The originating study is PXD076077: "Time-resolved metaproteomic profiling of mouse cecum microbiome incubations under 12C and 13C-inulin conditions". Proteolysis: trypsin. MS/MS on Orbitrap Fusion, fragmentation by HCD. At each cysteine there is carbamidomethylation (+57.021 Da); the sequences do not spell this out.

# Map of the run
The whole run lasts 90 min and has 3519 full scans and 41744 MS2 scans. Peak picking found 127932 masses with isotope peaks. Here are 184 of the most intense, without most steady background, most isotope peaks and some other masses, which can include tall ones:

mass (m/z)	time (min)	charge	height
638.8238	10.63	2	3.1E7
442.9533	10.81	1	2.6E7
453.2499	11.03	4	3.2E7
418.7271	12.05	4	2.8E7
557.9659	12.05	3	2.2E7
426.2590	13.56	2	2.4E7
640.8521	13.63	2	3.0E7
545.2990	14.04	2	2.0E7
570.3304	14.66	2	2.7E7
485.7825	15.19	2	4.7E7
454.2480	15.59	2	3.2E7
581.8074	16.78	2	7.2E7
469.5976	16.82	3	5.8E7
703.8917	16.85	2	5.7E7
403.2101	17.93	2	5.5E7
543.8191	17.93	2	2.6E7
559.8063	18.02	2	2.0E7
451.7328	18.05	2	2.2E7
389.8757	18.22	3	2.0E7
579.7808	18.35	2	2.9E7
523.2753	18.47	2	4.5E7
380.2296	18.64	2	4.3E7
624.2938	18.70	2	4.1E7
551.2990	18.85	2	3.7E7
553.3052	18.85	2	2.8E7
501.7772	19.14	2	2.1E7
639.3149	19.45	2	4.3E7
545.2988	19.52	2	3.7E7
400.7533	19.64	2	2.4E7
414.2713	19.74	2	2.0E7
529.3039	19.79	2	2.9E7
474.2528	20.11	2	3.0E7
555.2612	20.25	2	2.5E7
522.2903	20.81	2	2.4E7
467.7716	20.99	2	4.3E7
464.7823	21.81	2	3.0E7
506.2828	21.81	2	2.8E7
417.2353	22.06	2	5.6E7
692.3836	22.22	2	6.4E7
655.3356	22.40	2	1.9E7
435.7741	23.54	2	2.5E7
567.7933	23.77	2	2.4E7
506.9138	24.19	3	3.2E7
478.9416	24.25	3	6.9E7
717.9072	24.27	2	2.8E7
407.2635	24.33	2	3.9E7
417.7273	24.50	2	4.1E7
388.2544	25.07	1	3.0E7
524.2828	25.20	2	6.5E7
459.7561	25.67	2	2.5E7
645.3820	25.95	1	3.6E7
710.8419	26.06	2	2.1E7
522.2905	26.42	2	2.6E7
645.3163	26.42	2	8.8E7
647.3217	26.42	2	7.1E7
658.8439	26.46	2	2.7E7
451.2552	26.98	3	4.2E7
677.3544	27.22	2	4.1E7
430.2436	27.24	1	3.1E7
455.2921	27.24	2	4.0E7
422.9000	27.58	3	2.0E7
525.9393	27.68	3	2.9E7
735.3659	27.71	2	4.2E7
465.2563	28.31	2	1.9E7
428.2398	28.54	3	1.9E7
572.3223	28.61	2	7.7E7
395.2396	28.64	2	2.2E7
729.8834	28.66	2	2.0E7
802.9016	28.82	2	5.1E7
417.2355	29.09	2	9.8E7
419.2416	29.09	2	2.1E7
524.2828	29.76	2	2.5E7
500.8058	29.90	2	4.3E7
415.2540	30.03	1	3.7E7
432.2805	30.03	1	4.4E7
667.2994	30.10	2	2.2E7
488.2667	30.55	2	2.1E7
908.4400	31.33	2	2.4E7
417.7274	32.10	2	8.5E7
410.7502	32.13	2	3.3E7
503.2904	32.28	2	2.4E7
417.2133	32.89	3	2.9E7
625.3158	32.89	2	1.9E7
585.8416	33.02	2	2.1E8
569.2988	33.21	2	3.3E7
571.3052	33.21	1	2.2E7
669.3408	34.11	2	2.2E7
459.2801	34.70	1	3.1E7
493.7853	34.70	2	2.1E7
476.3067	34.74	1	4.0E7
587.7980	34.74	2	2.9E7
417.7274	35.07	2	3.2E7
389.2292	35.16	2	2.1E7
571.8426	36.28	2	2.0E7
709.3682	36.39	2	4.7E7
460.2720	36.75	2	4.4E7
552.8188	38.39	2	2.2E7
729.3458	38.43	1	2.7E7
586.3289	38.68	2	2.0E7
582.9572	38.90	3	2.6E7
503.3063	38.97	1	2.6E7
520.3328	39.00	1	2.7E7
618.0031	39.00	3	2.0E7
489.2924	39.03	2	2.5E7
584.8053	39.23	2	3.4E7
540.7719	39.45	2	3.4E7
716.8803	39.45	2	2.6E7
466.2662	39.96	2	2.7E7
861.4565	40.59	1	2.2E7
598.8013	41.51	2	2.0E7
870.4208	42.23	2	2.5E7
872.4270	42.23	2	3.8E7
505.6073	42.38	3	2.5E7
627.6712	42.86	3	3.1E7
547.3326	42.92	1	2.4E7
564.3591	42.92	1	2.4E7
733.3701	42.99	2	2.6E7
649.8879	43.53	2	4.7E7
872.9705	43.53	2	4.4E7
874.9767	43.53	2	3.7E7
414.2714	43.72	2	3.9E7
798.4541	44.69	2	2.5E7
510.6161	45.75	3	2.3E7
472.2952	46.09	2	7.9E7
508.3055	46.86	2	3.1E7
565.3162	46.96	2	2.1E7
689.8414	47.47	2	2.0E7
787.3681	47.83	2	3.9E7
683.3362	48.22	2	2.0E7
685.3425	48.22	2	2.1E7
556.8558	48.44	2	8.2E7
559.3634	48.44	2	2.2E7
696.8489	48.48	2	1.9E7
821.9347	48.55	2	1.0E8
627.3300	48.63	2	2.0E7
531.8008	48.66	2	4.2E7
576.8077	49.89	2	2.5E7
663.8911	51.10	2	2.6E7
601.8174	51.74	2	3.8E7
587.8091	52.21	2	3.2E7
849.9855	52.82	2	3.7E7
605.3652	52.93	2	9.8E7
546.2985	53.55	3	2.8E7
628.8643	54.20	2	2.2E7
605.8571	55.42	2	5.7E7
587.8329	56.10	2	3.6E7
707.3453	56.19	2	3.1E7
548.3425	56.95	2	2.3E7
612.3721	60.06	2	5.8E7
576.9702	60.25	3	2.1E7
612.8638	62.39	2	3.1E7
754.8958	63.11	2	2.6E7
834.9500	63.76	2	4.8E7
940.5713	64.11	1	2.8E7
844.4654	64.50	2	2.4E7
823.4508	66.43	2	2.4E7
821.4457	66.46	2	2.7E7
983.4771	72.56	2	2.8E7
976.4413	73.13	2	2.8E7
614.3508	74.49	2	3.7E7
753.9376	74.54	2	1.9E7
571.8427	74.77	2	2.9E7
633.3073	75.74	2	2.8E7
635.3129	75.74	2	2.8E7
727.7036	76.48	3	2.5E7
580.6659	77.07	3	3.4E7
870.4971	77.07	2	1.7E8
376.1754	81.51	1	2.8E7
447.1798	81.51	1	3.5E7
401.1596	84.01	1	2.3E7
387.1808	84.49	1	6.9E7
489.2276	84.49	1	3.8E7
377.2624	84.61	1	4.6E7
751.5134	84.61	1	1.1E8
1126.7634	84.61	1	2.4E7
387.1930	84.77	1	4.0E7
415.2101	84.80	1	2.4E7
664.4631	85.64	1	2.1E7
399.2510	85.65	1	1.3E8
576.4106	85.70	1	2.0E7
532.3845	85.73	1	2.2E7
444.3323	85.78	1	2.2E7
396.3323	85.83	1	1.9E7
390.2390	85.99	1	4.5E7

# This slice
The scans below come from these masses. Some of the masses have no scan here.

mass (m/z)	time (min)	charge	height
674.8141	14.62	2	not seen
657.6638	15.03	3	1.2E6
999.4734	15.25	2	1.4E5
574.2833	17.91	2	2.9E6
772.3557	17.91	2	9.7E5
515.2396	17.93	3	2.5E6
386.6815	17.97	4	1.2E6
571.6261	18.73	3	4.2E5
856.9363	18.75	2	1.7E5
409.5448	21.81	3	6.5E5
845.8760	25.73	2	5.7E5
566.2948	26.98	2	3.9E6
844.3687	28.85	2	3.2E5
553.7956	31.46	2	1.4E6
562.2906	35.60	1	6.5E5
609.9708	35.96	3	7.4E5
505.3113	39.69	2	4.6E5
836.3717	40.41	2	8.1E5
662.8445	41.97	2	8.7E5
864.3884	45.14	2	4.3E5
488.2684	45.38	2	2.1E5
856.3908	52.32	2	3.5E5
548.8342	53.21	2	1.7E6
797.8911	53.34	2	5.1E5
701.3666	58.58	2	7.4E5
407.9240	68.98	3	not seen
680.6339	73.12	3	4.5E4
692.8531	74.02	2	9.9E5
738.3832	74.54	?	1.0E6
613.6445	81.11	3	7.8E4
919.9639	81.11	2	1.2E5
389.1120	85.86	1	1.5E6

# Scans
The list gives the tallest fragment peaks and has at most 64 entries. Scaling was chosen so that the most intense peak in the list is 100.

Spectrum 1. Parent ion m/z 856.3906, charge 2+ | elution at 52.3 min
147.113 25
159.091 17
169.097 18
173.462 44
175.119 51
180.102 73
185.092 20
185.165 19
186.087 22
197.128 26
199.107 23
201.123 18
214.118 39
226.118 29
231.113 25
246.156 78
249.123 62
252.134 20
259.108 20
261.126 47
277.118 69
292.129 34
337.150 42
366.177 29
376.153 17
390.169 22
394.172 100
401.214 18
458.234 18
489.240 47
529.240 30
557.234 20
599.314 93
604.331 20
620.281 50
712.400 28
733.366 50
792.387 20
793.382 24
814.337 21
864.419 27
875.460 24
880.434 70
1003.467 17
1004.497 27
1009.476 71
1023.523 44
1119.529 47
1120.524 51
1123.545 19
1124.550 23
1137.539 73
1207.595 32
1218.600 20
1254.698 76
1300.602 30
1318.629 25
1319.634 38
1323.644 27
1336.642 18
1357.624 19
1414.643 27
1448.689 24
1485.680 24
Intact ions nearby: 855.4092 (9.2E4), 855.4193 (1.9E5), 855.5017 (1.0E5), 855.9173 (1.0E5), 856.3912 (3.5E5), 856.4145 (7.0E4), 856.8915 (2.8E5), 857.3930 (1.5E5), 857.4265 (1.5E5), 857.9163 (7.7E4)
Proposed peptides: unidentified

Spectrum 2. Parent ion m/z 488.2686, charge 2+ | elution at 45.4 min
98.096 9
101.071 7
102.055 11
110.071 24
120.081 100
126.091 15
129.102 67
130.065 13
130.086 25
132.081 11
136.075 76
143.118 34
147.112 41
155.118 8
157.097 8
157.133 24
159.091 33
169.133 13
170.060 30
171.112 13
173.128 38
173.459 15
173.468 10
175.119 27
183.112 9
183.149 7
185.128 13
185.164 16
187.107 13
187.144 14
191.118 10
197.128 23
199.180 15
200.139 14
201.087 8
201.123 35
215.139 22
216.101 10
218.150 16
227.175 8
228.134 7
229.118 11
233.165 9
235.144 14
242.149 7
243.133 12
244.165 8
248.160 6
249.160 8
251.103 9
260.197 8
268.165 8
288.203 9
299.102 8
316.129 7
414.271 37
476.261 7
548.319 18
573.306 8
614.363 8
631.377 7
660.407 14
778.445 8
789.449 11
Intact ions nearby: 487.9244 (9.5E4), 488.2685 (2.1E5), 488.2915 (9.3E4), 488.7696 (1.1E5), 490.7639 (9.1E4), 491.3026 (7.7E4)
Proposed peptides: {"WEFVPVAK": "highly likely"}
Peak labels: 102.055 = imm E, 120.081 = imm F, 129.102 = y1-H2O, 130.086 = y1-NH3, 147.112 = y1, 159.091 = imm W, 200.139 = y2-H2O, 201.123 = y2-NH3, 218.150 = y2, 268.165 = int PVA, 316.129 = b2, 414.271 = y4, 660.407 = y6, 789.449 = y7

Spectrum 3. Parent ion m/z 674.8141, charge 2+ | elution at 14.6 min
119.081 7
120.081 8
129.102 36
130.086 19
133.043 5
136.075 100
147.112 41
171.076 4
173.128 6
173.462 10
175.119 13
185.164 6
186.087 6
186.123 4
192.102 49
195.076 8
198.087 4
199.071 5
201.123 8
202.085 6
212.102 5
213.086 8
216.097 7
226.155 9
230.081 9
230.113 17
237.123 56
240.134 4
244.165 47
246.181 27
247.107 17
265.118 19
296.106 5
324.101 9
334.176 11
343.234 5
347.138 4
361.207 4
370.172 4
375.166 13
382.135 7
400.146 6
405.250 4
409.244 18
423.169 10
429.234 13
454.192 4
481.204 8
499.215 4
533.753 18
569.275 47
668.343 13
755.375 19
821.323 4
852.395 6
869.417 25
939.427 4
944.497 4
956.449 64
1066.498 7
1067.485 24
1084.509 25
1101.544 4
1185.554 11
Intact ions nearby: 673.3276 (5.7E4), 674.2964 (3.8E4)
Proposed peptides: {"YTQSNSVCYVK": "almost certain"}
Peak labels: 129.102 = y1-H2O, 130.086 = y1-NH3, 133.043 = imm C(cam), 136.075 = imm Y, 147.112 = y1, 198.087 = int QS-H2O, 212.102 = int TQ-H2O, 216.097 = int QS, 230.113 = int TQ, 237.123 = a2, 246.181 = y2, 247.107 = b2-H2O, 265.118 = b2, 296.106 = int CY-CO, 324.101 = int CY, 347.138 = int SVC, 375.166 = b3-H2O, 409.244 = y3, 423.169 = int VCY, 533.753 = y9-H2O²⁺, 569.275 = y4, 668.343 = y5, 755.375 = y6, 852.395 = y7-NH3, 869.417 = y7, 939.427 = y8-NH3, 956.449 = y8, 1066.498 = y9-H2O, 1067.485 = y9-NH3, 1084.509 = y9, 1185.554 = y10

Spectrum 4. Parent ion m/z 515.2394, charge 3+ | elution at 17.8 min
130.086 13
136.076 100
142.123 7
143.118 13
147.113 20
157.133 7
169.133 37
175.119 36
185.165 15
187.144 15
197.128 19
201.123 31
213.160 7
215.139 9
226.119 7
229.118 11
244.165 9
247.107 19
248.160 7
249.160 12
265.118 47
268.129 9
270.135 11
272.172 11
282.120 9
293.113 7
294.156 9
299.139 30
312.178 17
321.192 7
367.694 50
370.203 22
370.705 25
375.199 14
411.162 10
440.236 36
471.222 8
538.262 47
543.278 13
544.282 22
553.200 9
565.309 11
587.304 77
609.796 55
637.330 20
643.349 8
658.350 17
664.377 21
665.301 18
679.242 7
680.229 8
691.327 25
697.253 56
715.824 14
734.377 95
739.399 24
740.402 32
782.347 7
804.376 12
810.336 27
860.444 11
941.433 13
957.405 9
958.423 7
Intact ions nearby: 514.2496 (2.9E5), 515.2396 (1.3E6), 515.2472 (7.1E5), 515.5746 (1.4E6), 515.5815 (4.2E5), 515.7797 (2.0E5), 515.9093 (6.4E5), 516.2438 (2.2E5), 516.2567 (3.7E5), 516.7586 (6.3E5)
Proposed peptides: {"GSHENGDIFFQHR": "almost certain"}
Peak labels: 175.119 = y1, 282.120 = b3, 294.156 = y4²⁺, 312.178 = y2, 367.694 = y5²⁺, 411.162 = b4, 440.236 = y3, 587.304 = y4, 679.242 = b7-H2O, 680.229 = b7-NH3, 691.327 = y11-H2O²⁺, 697.253 = b7, 734.377 = y5, 782.347 = a8, 810.336 = b8, 957.405 = b9

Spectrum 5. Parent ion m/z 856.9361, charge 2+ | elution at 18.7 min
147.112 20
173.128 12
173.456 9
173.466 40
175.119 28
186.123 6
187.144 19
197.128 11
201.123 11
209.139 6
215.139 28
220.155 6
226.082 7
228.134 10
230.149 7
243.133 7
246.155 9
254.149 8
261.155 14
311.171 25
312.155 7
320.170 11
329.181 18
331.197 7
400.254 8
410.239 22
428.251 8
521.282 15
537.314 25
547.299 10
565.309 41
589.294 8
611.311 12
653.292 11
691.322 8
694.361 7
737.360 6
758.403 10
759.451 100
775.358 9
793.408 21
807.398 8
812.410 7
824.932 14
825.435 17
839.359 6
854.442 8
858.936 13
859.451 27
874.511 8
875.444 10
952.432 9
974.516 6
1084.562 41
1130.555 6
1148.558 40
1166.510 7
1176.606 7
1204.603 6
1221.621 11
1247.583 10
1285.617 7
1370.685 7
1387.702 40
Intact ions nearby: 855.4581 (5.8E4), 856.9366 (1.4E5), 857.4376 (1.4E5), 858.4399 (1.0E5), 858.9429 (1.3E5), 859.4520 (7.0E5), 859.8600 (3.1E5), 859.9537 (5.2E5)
Proposed peptides: {"AGVTVHPVIADSGTM[Oxidation]GGK": "almost certain"}
Peak labels: 147.112 = y1, 186.123 = y2-H2O, 228.134 = b3, 261.155 = y3, 311.171 = b4-H2O, 329.181 = b4, 400.254 = a5, 410.239 = b5-H2O, 428.251 = b5, 537.314 = a6, 547.299 = b6-H2O, 565.309 = b6, 589.294 = y7-CH4SO, 653.292 = y7, 775.358 = y9-CH4SO, 812.410 = y17-H2O²⁺, 824.932 = p-CH4SO²⁺, 825.435 = p-CH4SO²⁺ isotope, 839.359 = y9, 874.511 = b9, 952.432 = y10, 1084.562 = y12-CH4SO, 1130.555 = y12-H2O, 1148.558 = y12, 1221.621 = y13-CH4SO, 1285.617 = y13

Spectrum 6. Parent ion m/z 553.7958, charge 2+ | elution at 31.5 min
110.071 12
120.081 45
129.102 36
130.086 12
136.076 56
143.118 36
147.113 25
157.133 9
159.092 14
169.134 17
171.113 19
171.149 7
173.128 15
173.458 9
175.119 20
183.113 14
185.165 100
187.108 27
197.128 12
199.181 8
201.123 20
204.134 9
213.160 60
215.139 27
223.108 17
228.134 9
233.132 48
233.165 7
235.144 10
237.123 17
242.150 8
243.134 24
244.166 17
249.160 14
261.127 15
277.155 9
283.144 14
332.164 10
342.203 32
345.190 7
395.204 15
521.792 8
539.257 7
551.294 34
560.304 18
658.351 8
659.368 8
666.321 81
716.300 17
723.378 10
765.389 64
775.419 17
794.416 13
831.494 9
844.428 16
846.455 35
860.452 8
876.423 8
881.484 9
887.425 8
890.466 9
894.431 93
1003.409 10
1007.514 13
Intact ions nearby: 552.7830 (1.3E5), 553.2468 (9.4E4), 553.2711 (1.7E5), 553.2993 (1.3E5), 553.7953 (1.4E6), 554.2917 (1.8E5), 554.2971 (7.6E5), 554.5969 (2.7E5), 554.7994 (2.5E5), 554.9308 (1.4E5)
Proposed peptides: {"VLEVDGVGYR": "almost certain"}
Peak labels: 136.076 = imm Y, 175.119 = y1, 185.165 = a2, 213.160 = b2, 215.139 = int LE-CO, 243.134 = int LE, 342.203 = b3, 395.204 = y3, 551.294 = y5, 666.321 = y6, 765.389 = y7, 876.423 = y8-H2O, 894.431 = y8, 1007.514 = y9

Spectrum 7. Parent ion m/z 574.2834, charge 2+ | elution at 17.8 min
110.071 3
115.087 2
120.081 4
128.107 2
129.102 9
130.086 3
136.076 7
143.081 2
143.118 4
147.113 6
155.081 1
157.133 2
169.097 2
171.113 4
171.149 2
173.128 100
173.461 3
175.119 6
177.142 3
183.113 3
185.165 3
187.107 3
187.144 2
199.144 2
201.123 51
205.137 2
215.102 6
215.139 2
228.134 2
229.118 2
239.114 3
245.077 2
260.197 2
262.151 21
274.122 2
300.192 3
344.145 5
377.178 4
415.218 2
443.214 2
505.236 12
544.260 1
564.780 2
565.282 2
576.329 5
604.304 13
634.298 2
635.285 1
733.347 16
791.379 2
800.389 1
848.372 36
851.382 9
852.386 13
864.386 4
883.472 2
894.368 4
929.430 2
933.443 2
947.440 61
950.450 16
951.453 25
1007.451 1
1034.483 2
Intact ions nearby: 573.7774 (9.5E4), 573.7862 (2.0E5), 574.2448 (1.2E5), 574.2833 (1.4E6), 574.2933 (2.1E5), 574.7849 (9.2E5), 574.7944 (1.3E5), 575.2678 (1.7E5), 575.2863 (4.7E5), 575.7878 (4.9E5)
Proposed peptides: {"TVVDEVQDSR": "almost certain"}
Peak labels: 171.149 = int VV-CO, 173.128 = a2, 175.119 = y1, 183.113 = b2-H2O, 187.107 = int VD-CO, 199.144 = int VV, 201.123 = b2, 215.102 = int VD, 228.134 = int VQ, 229.118 = int EV, 245.077 = int DE, 262.151 = y2, 300.192 = b3, 344.145 = int VDE, 377.178 = y3, 415.218 = b4, 443.214 = int VVDE, 505.236 = y4, 544.260 = b5, 565.282 = p-H2O²⁺, 604.304 = y5, 733.347 = y6, 848.372 = y7, 929.430 = y8-H2O, 947.440 = y8

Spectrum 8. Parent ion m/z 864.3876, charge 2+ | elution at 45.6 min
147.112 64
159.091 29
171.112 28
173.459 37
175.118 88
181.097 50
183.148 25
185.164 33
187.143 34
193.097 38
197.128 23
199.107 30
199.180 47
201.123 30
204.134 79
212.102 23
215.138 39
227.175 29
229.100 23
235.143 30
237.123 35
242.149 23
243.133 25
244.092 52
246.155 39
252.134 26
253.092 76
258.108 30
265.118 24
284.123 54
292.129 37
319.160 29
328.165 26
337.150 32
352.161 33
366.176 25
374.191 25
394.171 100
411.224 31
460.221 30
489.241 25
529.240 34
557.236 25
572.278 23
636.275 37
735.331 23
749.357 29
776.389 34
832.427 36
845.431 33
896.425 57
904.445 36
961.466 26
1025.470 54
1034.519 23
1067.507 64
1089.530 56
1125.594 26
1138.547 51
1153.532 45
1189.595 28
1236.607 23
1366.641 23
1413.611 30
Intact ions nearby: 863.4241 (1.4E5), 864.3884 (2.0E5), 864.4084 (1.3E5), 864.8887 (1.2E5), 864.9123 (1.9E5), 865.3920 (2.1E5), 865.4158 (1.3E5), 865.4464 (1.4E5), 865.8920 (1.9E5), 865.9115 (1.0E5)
Proposed peptides: unassigned

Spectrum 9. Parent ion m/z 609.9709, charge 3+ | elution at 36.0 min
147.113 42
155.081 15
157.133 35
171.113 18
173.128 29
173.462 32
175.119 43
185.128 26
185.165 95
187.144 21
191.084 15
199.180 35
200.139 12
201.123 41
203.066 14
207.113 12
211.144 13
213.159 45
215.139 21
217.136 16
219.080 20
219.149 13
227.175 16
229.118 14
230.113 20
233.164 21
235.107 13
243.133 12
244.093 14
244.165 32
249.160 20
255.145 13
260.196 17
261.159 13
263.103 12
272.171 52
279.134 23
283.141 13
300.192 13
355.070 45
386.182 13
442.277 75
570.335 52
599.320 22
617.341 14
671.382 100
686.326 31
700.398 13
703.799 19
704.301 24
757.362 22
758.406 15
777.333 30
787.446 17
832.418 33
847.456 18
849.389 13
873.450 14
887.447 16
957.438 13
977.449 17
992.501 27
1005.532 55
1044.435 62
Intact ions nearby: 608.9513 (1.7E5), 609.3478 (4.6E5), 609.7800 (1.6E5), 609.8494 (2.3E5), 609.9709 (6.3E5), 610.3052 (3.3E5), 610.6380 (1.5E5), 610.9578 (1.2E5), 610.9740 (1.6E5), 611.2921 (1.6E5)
Proposed peptides: {"TFHSGGVAGDDITQGLPR": "almost certain"}
Peak labels: 175.119 = y1, 244.093 = int AGD, 255.145 = y2-NH3, 272.171 = y2, 386.182 = b3, 442.277 = y4, 570.335 = y5, 671.382 = y6, 686.326 = b7, 757.362 = b8, 1044.435 = b11

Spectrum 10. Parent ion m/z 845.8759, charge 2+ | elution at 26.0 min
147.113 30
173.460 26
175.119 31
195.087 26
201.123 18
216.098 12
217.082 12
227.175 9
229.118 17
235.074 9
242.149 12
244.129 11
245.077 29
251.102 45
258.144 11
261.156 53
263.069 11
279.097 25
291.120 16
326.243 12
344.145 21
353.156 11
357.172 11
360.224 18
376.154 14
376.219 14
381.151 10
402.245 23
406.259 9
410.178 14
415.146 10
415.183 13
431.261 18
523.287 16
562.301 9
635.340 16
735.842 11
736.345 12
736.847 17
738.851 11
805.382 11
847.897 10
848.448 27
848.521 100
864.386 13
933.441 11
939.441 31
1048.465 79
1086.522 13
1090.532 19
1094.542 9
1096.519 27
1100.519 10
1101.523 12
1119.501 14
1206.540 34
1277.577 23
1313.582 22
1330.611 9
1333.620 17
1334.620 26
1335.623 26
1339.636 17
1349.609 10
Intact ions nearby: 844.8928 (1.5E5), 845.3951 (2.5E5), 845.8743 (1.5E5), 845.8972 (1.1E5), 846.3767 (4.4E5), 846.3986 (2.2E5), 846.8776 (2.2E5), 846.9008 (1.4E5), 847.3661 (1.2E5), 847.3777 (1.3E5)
Proposed peptides: {"LDM[Oxidation]SEYQDQMAVNK isolated at M+3": "almost certain"}
Peak labels: 147.113 = y1, 201.123 = a2, 229.118 = b2, 244.129 = y2-NH3, 261.156 = y2, 360.224 = y3, 376.154 = b3, 431.261 = y4, 562.301 = y5, 805.382 = y7, 933.441 = y8

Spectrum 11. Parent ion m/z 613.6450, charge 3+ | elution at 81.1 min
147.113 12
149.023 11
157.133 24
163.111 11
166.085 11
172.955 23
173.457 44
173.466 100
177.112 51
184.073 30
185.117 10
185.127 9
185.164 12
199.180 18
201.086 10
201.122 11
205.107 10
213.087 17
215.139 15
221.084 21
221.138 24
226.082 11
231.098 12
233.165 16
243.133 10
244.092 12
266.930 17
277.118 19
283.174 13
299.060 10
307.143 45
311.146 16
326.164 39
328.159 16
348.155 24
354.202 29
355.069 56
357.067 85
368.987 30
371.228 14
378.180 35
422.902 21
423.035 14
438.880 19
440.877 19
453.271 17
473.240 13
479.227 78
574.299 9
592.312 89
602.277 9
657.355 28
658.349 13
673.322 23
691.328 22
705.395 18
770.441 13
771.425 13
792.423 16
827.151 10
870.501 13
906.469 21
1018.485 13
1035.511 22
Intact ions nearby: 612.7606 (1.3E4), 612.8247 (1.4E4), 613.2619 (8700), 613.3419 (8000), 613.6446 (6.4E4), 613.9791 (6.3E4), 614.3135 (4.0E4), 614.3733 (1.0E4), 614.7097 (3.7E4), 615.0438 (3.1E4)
Proposed peptides: {"ETLFEAIENSLLTACK": "almost certain"}
Peak labels: 147.113 = y1, 213.087 = b2-H2O, 231.098 = b2, 307.143 = y2, 348.155 = int FEA, 378.180 = y3, 473.240 = b4-H2O, 479.227 = y4, 574.299 = y5-H2O, 592.312 = y5, 602.277 = b5-H2O, 673.322 = b6-H2O, 691.328 = b6, 705.395 = y6, 792.423 = y7, 906.469 = y8, 1018.485 = y9-NH3, 1035.511 = y9

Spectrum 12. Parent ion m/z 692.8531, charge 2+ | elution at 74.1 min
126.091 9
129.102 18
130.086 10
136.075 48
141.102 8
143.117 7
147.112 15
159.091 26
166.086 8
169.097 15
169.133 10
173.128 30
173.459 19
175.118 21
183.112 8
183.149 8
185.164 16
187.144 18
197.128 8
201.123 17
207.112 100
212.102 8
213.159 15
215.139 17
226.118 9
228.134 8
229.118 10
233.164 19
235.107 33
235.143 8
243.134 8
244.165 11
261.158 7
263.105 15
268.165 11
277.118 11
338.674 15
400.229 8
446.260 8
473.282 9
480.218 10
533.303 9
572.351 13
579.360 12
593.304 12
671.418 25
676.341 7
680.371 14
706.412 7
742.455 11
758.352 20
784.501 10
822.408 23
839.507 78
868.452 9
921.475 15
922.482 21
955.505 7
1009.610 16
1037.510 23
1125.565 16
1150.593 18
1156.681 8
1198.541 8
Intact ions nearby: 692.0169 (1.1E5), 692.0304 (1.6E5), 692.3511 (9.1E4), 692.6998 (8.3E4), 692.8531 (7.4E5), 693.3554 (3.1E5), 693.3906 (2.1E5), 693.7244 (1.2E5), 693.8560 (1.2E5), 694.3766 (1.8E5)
Proposed peptides: {"SFLDTDLFAEVK": "almost certain"}
Peak labels: 129.102 = y1-H2O, 130.086 = y1-NH3, 147.112 = y1, 207.112 = a2, 235.107 = b2, 446.260 = y4, 706.412 = y6, 922.482 = y8, 1037.510 = y9, 1150.593 = y10

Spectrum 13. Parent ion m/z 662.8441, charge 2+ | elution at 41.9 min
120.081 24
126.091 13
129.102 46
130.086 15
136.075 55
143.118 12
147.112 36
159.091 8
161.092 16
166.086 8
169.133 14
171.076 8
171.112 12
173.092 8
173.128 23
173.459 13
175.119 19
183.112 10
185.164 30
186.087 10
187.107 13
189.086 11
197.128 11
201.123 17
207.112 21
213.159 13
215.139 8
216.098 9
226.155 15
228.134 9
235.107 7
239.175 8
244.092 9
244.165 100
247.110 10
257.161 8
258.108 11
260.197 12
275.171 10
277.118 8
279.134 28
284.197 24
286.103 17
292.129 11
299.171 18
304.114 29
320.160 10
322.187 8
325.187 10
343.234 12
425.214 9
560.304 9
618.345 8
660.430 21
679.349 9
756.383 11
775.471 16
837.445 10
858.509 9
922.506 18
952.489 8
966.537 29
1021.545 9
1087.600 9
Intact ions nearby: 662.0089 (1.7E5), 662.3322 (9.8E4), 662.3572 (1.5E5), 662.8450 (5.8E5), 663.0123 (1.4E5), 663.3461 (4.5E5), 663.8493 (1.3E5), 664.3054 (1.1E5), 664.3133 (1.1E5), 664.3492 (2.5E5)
Proposed peptides: {"TSDVM[Oxidation]LGVYVPK": "almost certain"}
Peak labels: 129.102 = y1-H2O, 130.086 = y1-NH3, 136.075 = imm Y, 147.112 = y1, 161.092 = a2, 171.076 = b2-H2O, 189.086 = b2, 226.155 = y2-H2O, 244.165 = y2, 286.103 = b3-H2O, 304.114 = b3, 320.160 = int GVY, 343.234 = y3, 775.471 = y7, 858.509 = y8-CH4SO, 922.506 = y8
Likely interfering peptide: AYGAELVLTEGAK, 2+, precursor 661.35. Ions: 235.107 = b2, 275.171 = y3, 292.129 = b3, 618.345 = y6, 1087.600 = y11

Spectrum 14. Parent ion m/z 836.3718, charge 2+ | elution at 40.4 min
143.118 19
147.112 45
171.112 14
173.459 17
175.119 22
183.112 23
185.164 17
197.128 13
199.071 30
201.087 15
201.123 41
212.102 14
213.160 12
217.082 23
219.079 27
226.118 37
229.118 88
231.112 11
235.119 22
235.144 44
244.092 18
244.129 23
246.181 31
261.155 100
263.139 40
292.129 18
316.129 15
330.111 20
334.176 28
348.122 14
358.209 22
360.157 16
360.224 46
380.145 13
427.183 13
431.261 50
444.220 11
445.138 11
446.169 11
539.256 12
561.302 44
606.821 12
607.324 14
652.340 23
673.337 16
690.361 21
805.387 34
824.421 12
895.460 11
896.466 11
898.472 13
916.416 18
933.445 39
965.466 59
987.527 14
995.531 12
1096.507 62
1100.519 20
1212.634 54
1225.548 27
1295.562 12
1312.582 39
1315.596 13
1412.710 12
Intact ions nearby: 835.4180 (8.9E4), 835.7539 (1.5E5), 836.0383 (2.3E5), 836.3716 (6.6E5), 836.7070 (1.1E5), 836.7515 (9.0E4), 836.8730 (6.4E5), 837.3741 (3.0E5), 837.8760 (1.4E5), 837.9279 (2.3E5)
Proposed peptides: {"LDMSEYQDQMAVNK": "almost certain"}
Peak labels: 143.118 = int AV-CO, 147.112 = y1, 171.112 = int AV, 199.071 = int SE-H2O, 201.123 = a2, 217.082 = int SE, 219.079 = int MS, 229.118 = b2, 244.092 = int QD, 244.129 = y2-NH3, 261.155 = y2, 292.129 = int YQ, 330.111 = int MSE-H2O, 348.122 = int MSE, 360.157 = b3, 360.224 = y3, 380.145 = int SEY, 431.261 = y4, 446.169 = int DQMA, 673.337 = y6-NH3, 690.361 = y6, 805.387 = y7, 916.416 = y8-NH3, 933.445 = y8, 1096.507 = y9, 1225.548 = y10, 1295.562 = y11-NH3, 1312.582 = y11

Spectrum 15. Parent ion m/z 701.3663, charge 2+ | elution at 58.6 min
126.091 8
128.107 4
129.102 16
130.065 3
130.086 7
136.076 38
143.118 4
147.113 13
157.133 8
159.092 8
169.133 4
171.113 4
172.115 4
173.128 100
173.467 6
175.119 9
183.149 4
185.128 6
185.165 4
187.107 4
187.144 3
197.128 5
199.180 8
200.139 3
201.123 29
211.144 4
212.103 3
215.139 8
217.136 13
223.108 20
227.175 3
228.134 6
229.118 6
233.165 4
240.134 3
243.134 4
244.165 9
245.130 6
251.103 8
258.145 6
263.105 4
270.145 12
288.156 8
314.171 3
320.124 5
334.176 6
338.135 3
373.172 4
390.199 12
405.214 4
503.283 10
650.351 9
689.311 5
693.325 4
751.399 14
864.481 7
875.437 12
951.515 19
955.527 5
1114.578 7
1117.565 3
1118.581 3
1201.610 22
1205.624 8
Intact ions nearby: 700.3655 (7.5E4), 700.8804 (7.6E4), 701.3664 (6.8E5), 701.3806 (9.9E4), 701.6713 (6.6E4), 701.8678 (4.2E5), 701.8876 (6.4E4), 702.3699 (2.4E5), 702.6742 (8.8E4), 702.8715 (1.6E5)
Proposed peptides: {"SISYSLTFLNEK": "almost certain"}
Peak labels: 129.102 = y1-H2O, 130.086 = y1-NH3, 136.076 = imm Y, 147.113 = y1, 173.128 = a2, 187.144 = int LT-CO, 197.128 = int LT-H2O, 200.139 = int LN-CO, 201.123 = b2, 215.139 = int LT, 223.108 = int SY-CO, 228.134 = int LN, 251.103 = int SY, 258.145 = y2-H2O, 270.145 = b3-H2O, 288.156 = b3, 320.124 = int SYS-H2O, 338.135 = int SYS, 373.172 = y3-NH3, 390.199 = y3, 503.283 = y4, 650.351 = y5, 751.399 = y6, 864.481 = y7, 951.515 = y8, 1114.578 = y9, 1201.610 = y10

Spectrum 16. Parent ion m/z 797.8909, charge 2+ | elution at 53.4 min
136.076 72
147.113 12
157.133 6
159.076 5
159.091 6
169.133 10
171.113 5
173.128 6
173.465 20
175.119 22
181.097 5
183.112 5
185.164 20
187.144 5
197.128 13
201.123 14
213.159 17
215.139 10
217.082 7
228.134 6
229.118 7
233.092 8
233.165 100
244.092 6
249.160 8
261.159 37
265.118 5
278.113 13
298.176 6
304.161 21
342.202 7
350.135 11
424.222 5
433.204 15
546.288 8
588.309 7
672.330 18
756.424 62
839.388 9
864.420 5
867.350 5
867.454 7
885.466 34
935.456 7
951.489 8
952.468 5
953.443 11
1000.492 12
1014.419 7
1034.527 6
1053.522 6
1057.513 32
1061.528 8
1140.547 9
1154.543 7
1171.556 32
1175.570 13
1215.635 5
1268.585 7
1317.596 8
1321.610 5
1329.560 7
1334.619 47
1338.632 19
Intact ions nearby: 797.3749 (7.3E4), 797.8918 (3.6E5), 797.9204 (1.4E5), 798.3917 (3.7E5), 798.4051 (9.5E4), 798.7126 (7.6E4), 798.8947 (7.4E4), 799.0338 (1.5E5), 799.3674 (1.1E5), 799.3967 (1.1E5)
Proposed peptides: {"FIYNGDEPLLEER": "almost certain"}
Peak labels: 136.076 = imm Y, 175.119 = y1, 233.165 = a2, 261.159 = b2, 278.113 = int YN, 304.161 = y2, 424.222 = b3, 433.204 = y3, 546.288 = y4, 756.424 = y6, 867.454 = y7-H2O, 885.466 = y7, 1000.492 = y8, 1057.513 = y9, 1171.556 = y10, 1317.596 = y11-NH3, 1334.619 = y11

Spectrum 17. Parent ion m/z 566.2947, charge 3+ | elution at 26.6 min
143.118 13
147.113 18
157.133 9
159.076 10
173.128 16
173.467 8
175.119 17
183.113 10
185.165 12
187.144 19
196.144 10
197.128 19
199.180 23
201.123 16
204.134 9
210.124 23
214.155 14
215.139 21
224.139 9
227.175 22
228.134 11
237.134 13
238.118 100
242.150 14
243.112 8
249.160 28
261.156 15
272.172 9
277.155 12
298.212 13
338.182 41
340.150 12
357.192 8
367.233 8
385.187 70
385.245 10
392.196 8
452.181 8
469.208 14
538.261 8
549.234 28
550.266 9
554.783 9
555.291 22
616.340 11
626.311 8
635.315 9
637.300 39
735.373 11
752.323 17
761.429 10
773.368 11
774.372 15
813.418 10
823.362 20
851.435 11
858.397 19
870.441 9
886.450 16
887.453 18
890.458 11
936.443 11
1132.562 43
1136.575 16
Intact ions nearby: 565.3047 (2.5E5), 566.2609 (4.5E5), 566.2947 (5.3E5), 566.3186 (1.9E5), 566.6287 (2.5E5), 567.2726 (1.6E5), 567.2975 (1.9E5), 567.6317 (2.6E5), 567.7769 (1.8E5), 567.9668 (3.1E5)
Against scan 5, the neutral mass is about 16.00 Da lighter. Recurring here: that scan's b3, y1 and y3. Moved by the same mass: that scan's y7 to 637.300, y9 to 823.362, y10 to 936.443, y12 to 1132.562.
Proposed peptides: {"AGVTVHPVIADSGTMGGK": "almost certain"}
Peak labels: 147.113 = y1, 204.134 = y2, 210.124 = b3-H2O, 228.134 = b3, 238.118 = y5-H2O²⁺, 261.156 = y3, 338.182 = int TVH, 392.196 = y4, 550.266 = y6, 626.311 = y13-H2O²⁺, 635.315 = y13²⁺, 637.300 = y7, 735.373 = y15²⁺, 752.323 = y8, 761.429 = b8, 813.418 = y17²⁺, 823.362 = y9, 936.443 = y10, 1132.562 = y12

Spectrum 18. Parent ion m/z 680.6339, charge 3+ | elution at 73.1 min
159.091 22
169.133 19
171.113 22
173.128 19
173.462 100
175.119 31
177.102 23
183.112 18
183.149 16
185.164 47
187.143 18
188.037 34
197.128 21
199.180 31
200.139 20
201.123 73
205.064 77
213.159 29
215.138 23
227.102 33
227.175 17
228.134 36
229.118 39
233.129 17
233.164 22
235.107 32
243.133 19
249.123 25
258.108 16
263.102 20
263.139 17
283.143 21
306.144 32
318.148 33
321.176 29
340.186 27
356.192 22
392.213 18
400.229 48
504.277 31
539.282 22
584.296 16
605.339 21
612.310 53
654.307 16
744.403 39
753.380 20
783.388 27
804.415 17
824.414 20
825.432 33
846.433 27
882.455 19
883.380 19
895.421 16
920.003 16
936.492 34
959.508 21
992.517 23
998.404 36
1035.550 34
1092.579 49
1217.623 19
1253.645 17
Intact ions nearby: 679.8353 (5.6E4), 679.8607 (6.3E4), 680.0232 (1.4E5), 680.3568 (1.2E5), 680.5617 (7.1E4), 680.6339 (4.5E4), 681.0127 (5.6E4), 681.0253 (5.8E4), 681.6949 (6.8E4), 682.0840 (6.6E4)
Proposed peptides: {"LNIDEFYFDNDDFASSK": "highly likely"}
Peak labels: 200.139 = a2, 228.134 = b2, 321.176 = y3, 392.213 = y4, 539.282 = y5, 654.307 = y6, 883.380 = y8, 895.421 = b7, 998.404 = y9

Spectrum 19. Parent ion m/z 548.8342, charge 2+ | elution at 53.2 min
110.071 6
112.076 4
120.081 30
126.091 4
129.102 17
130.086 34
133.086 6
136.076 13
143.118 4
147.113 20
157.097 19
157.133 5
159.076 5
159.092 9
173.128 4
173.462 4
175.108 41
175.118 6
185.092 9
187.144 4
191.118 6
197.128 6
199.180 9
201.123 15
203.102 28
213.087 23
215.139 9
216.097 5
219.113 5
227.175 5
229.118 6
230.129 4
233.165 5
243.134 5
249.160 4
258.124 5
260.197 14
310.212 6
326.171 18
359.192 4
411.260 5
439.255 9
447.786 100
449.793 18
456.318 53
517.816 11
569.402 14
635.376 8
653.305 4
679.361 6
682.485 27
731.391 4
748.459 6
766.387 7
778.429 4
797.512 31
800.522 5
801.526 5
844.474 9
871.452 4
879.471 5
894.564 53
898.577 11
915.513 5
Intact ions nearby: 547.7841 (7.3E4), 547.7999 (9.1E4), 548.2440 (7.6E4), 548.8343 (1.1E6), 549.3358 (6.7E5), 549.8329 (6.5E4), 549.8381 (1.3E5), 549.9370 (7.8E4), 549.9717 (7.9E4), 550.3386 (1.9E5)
Proposed peptides: {"TTPDLLPVLK": "almost certain"}
Peak labels: 129.102 = y1-H2O, 130.086 = y1-NH3, 147.113 = y1, 175.108 = a2, 185.092 = b2-H2O, 197.128 = int PV, 199.180 = int LL-CO, 201.123 = int DL-CO, 203.102 = b2, 213.087 = int PD, 227.175 = int LL, 229.118 = int DL, 260.197 = y2, 310.212 = int LPV, 326.171 = int PDL, 439.255 = int PDLL, 447.786 = y8²⁺, 456.318 = y4, 569.402 = y5, 635.376 = int PDLLPV, 682.485 = y6, 797.512 = y7, 894.564 = y8

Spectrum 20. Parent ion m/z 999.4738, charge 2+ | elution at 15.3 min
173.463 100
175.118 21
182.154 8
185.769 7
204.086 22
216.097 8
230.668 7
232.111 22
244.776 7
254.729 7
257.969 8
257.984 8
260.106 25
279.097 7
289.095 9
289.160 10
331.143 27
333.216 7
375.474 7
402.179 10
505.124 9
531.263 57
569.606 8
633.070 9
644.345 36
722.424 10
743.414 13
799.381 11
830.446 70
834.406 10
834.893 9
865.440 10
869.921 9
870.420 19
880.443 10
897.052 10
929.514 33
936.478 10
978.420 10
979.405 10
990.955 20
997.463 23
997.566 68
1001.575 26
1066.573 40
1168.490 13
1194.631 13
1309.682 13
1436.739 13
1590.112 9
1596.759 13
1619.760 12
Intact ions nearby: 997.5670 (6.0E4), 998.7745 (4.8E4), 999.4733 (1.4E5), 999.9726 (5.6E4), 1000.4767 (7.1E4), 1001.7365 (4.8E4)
Proposed peptides: {"CVAACQNQHVSVIGANNR": "almost certain"}
Peak labels: 175.118 = y1, 232.111 = a2, 260.106 = b2, 289.095 = int CQ, 289.160 = y2, 331.143 = b3, 402.179 = b4, 531.263 = y5, 644.345 = y6, 743.414 = y7, 830.446 = y8, 834.406 = y15²⁺, 869.921 = y16²⁺, 870.420 = y16²⁺ isotope, 929.514 = y9, 990.955 = p-NH3²⁺, 1066.573 = y10, 1168.490 = b10, 1194.631 = y11, 1436.739 = y13, 1596.759 = y14

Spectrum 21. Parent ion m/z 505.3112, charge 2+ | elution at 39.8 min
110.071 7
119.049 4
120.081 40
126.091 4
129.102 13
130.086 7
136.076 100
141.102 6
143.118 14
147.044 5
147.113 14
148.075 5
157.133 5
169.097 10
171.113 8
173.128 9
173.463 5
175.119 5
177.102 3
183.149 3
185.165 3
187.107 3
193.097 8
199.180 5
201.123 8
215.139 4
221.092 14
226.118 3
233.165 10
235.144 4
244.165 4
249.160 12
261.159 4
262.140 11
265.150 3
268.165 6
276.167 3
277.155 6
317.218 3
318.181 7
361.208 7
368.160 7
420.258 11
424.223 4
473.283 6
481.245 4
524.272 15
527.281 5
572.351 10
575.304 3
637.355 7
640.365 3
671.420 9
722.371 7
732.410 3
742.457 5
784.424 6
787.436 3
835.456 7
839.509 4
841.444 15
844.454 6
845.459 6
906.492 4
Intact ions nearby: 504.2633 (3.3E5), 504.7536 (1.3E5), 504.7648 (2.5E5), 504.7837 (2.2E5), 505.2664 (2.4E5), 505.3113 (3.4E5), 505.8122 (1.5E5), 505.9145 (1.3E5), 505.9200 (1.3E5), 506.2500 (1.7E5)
Proposed peptides: {"GLPAVVAINR": "highly likely"}
Peak labels: 143.118 = a2, 171.113 = b2, 175.119 = y1, 268.165 = b3, 420.258 = y8²⁺, 473.283 = y4, 572.351 = y5, 671.420 = y6, 742.457 = y7, 839.509 = y8

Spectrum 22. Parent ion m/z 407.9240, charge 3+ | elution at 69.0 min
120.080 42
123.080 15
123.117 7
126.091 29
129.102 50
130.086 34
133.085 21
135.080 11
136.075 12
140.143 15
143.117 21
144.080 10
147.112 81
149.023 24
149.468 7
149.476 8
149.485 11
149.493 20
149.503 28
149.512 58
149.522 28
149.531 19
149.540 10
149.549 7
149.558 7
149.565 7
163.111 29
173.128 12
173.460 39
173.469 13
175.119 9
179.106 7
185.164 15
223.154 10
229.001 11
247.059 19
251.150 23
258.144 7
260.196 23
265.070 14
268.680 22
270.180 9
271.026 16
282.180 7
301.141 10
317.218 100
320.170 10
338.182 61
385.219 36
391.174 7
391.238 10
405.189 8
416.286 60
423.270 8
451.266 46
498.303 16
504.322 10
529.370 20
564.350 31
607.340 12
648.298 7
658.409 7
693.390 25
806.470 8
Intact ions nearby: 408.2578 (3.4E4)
Proposed peptides: {"SLHLLELVGLK": "almost certain"}
Peak labels: 129.102 = y1-H2O, 130.086 = y1-NH3, 147.112 = y1, 173.128 = a2, 260.196 = y2, 270.180 = int LVG, 317.218 = y3, 320.170 = b3-H2O, 338.182 = b3, 416.286 = y4, 423.270 = a4, 451.266 = b4, 529.370 = y5, 564.350 = b5, 658.409 = y6, 693.390 = b6, 806.470 = b7

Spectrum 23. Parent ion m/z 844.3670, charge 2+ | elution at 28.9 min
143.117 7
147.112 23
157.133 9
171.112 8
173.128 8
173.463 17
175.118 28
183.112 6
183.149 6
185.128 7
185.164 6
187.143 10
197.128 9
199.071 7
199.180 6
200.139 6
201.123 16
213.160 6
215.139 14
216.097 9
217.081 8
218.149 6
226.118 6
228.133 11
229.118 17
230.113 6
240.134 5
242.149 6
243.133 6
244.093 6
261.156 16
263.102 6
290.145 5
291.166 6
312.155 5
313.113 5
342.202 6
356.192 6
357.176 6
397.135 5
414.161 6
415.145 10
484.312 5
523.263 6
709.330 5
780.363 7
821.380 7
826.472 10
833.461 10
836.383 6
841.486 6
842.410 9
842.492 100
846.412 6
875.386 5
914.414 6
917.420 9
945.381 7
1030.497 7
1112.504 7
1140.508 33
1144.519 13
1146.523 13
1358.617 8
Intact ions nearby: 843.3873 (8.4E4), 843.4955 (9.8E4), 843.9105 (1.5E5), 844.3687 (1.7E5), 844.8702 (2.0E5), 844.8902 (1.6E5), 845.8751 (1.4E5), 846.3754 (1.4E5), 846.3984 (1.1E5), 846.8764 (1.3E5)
Relative to scan 14, this peptide measures about 15.99 Da heavier. The peaks in common include scan 14's b2, y1 and y2. Moved by the same mass: scan 14's y7 to 821.380, y9 to 1112.504.
Proposed peptides: {"LDMSEYQDQM[Oxidation]AVNK": "highly likely"}
Peak labels: 147.112 = y1, 201.123 = a2, 229.118 = b2, 261.156 = y2, 821.380 = y7, 1112.504 = y9

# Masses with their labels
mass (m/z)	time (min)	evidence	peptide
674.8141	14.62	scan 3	YTQSNSVCYVK
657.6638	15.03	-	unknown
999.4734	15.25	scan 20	CVAACQNQHVSVIGANNR
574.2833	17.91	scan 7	TVVDEVQDSR
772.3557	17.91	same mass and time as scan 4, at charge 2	GSHENGDIFFQHR
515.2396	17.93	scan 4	GSHENGDIFFQHR
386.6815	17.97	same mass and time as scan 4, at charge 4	GSHENGDIFFQHR
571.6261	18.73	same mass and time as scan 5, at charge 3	AGVTVHPVIADSGTM[Oxidation]GGK
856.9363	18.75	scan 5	AGVTVHPVIADSGTM[Oxidation]GGK
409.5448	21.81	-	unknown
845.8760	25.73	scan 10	LDM[Oxidation]SEYQDQMAVNK isolated at M+3
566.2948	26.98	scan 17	AGVTVHPVIADSGTMGGK
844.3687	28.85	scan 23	LDMSEYQDQM[Oxidation]AVNK
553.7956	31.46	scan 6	VLEVDGVGYR
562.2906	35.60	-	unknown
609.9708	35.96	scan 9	TFHSGGVAGDDITQGLPR
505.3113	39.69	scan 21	GLPAVVAINR
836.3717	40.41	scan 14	LDMSEYQDQMAVNK
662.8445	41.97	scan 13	TSDVM[Oxidation]LGVYVPK
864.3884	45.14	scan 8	unknown
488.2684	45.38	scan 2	WEFVPVAK
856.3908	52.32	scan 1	unknown
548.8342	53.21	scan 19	TTPDLLPVLK
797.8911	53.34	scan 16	FIYNGDEPLLEER
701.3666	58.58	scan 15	SISYSLTFLNEK
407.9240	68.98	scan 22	SLHLLELVGLK
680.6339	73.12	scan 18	LNIDEFYFDNDDFASSK
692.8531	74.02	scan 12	SFLDTDLFAEVK
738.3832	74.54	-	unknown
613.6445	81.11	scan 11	ETLFEAIENSLLTACK
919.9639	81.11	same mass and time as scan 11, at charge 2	ETLFEAIENSLLTACK
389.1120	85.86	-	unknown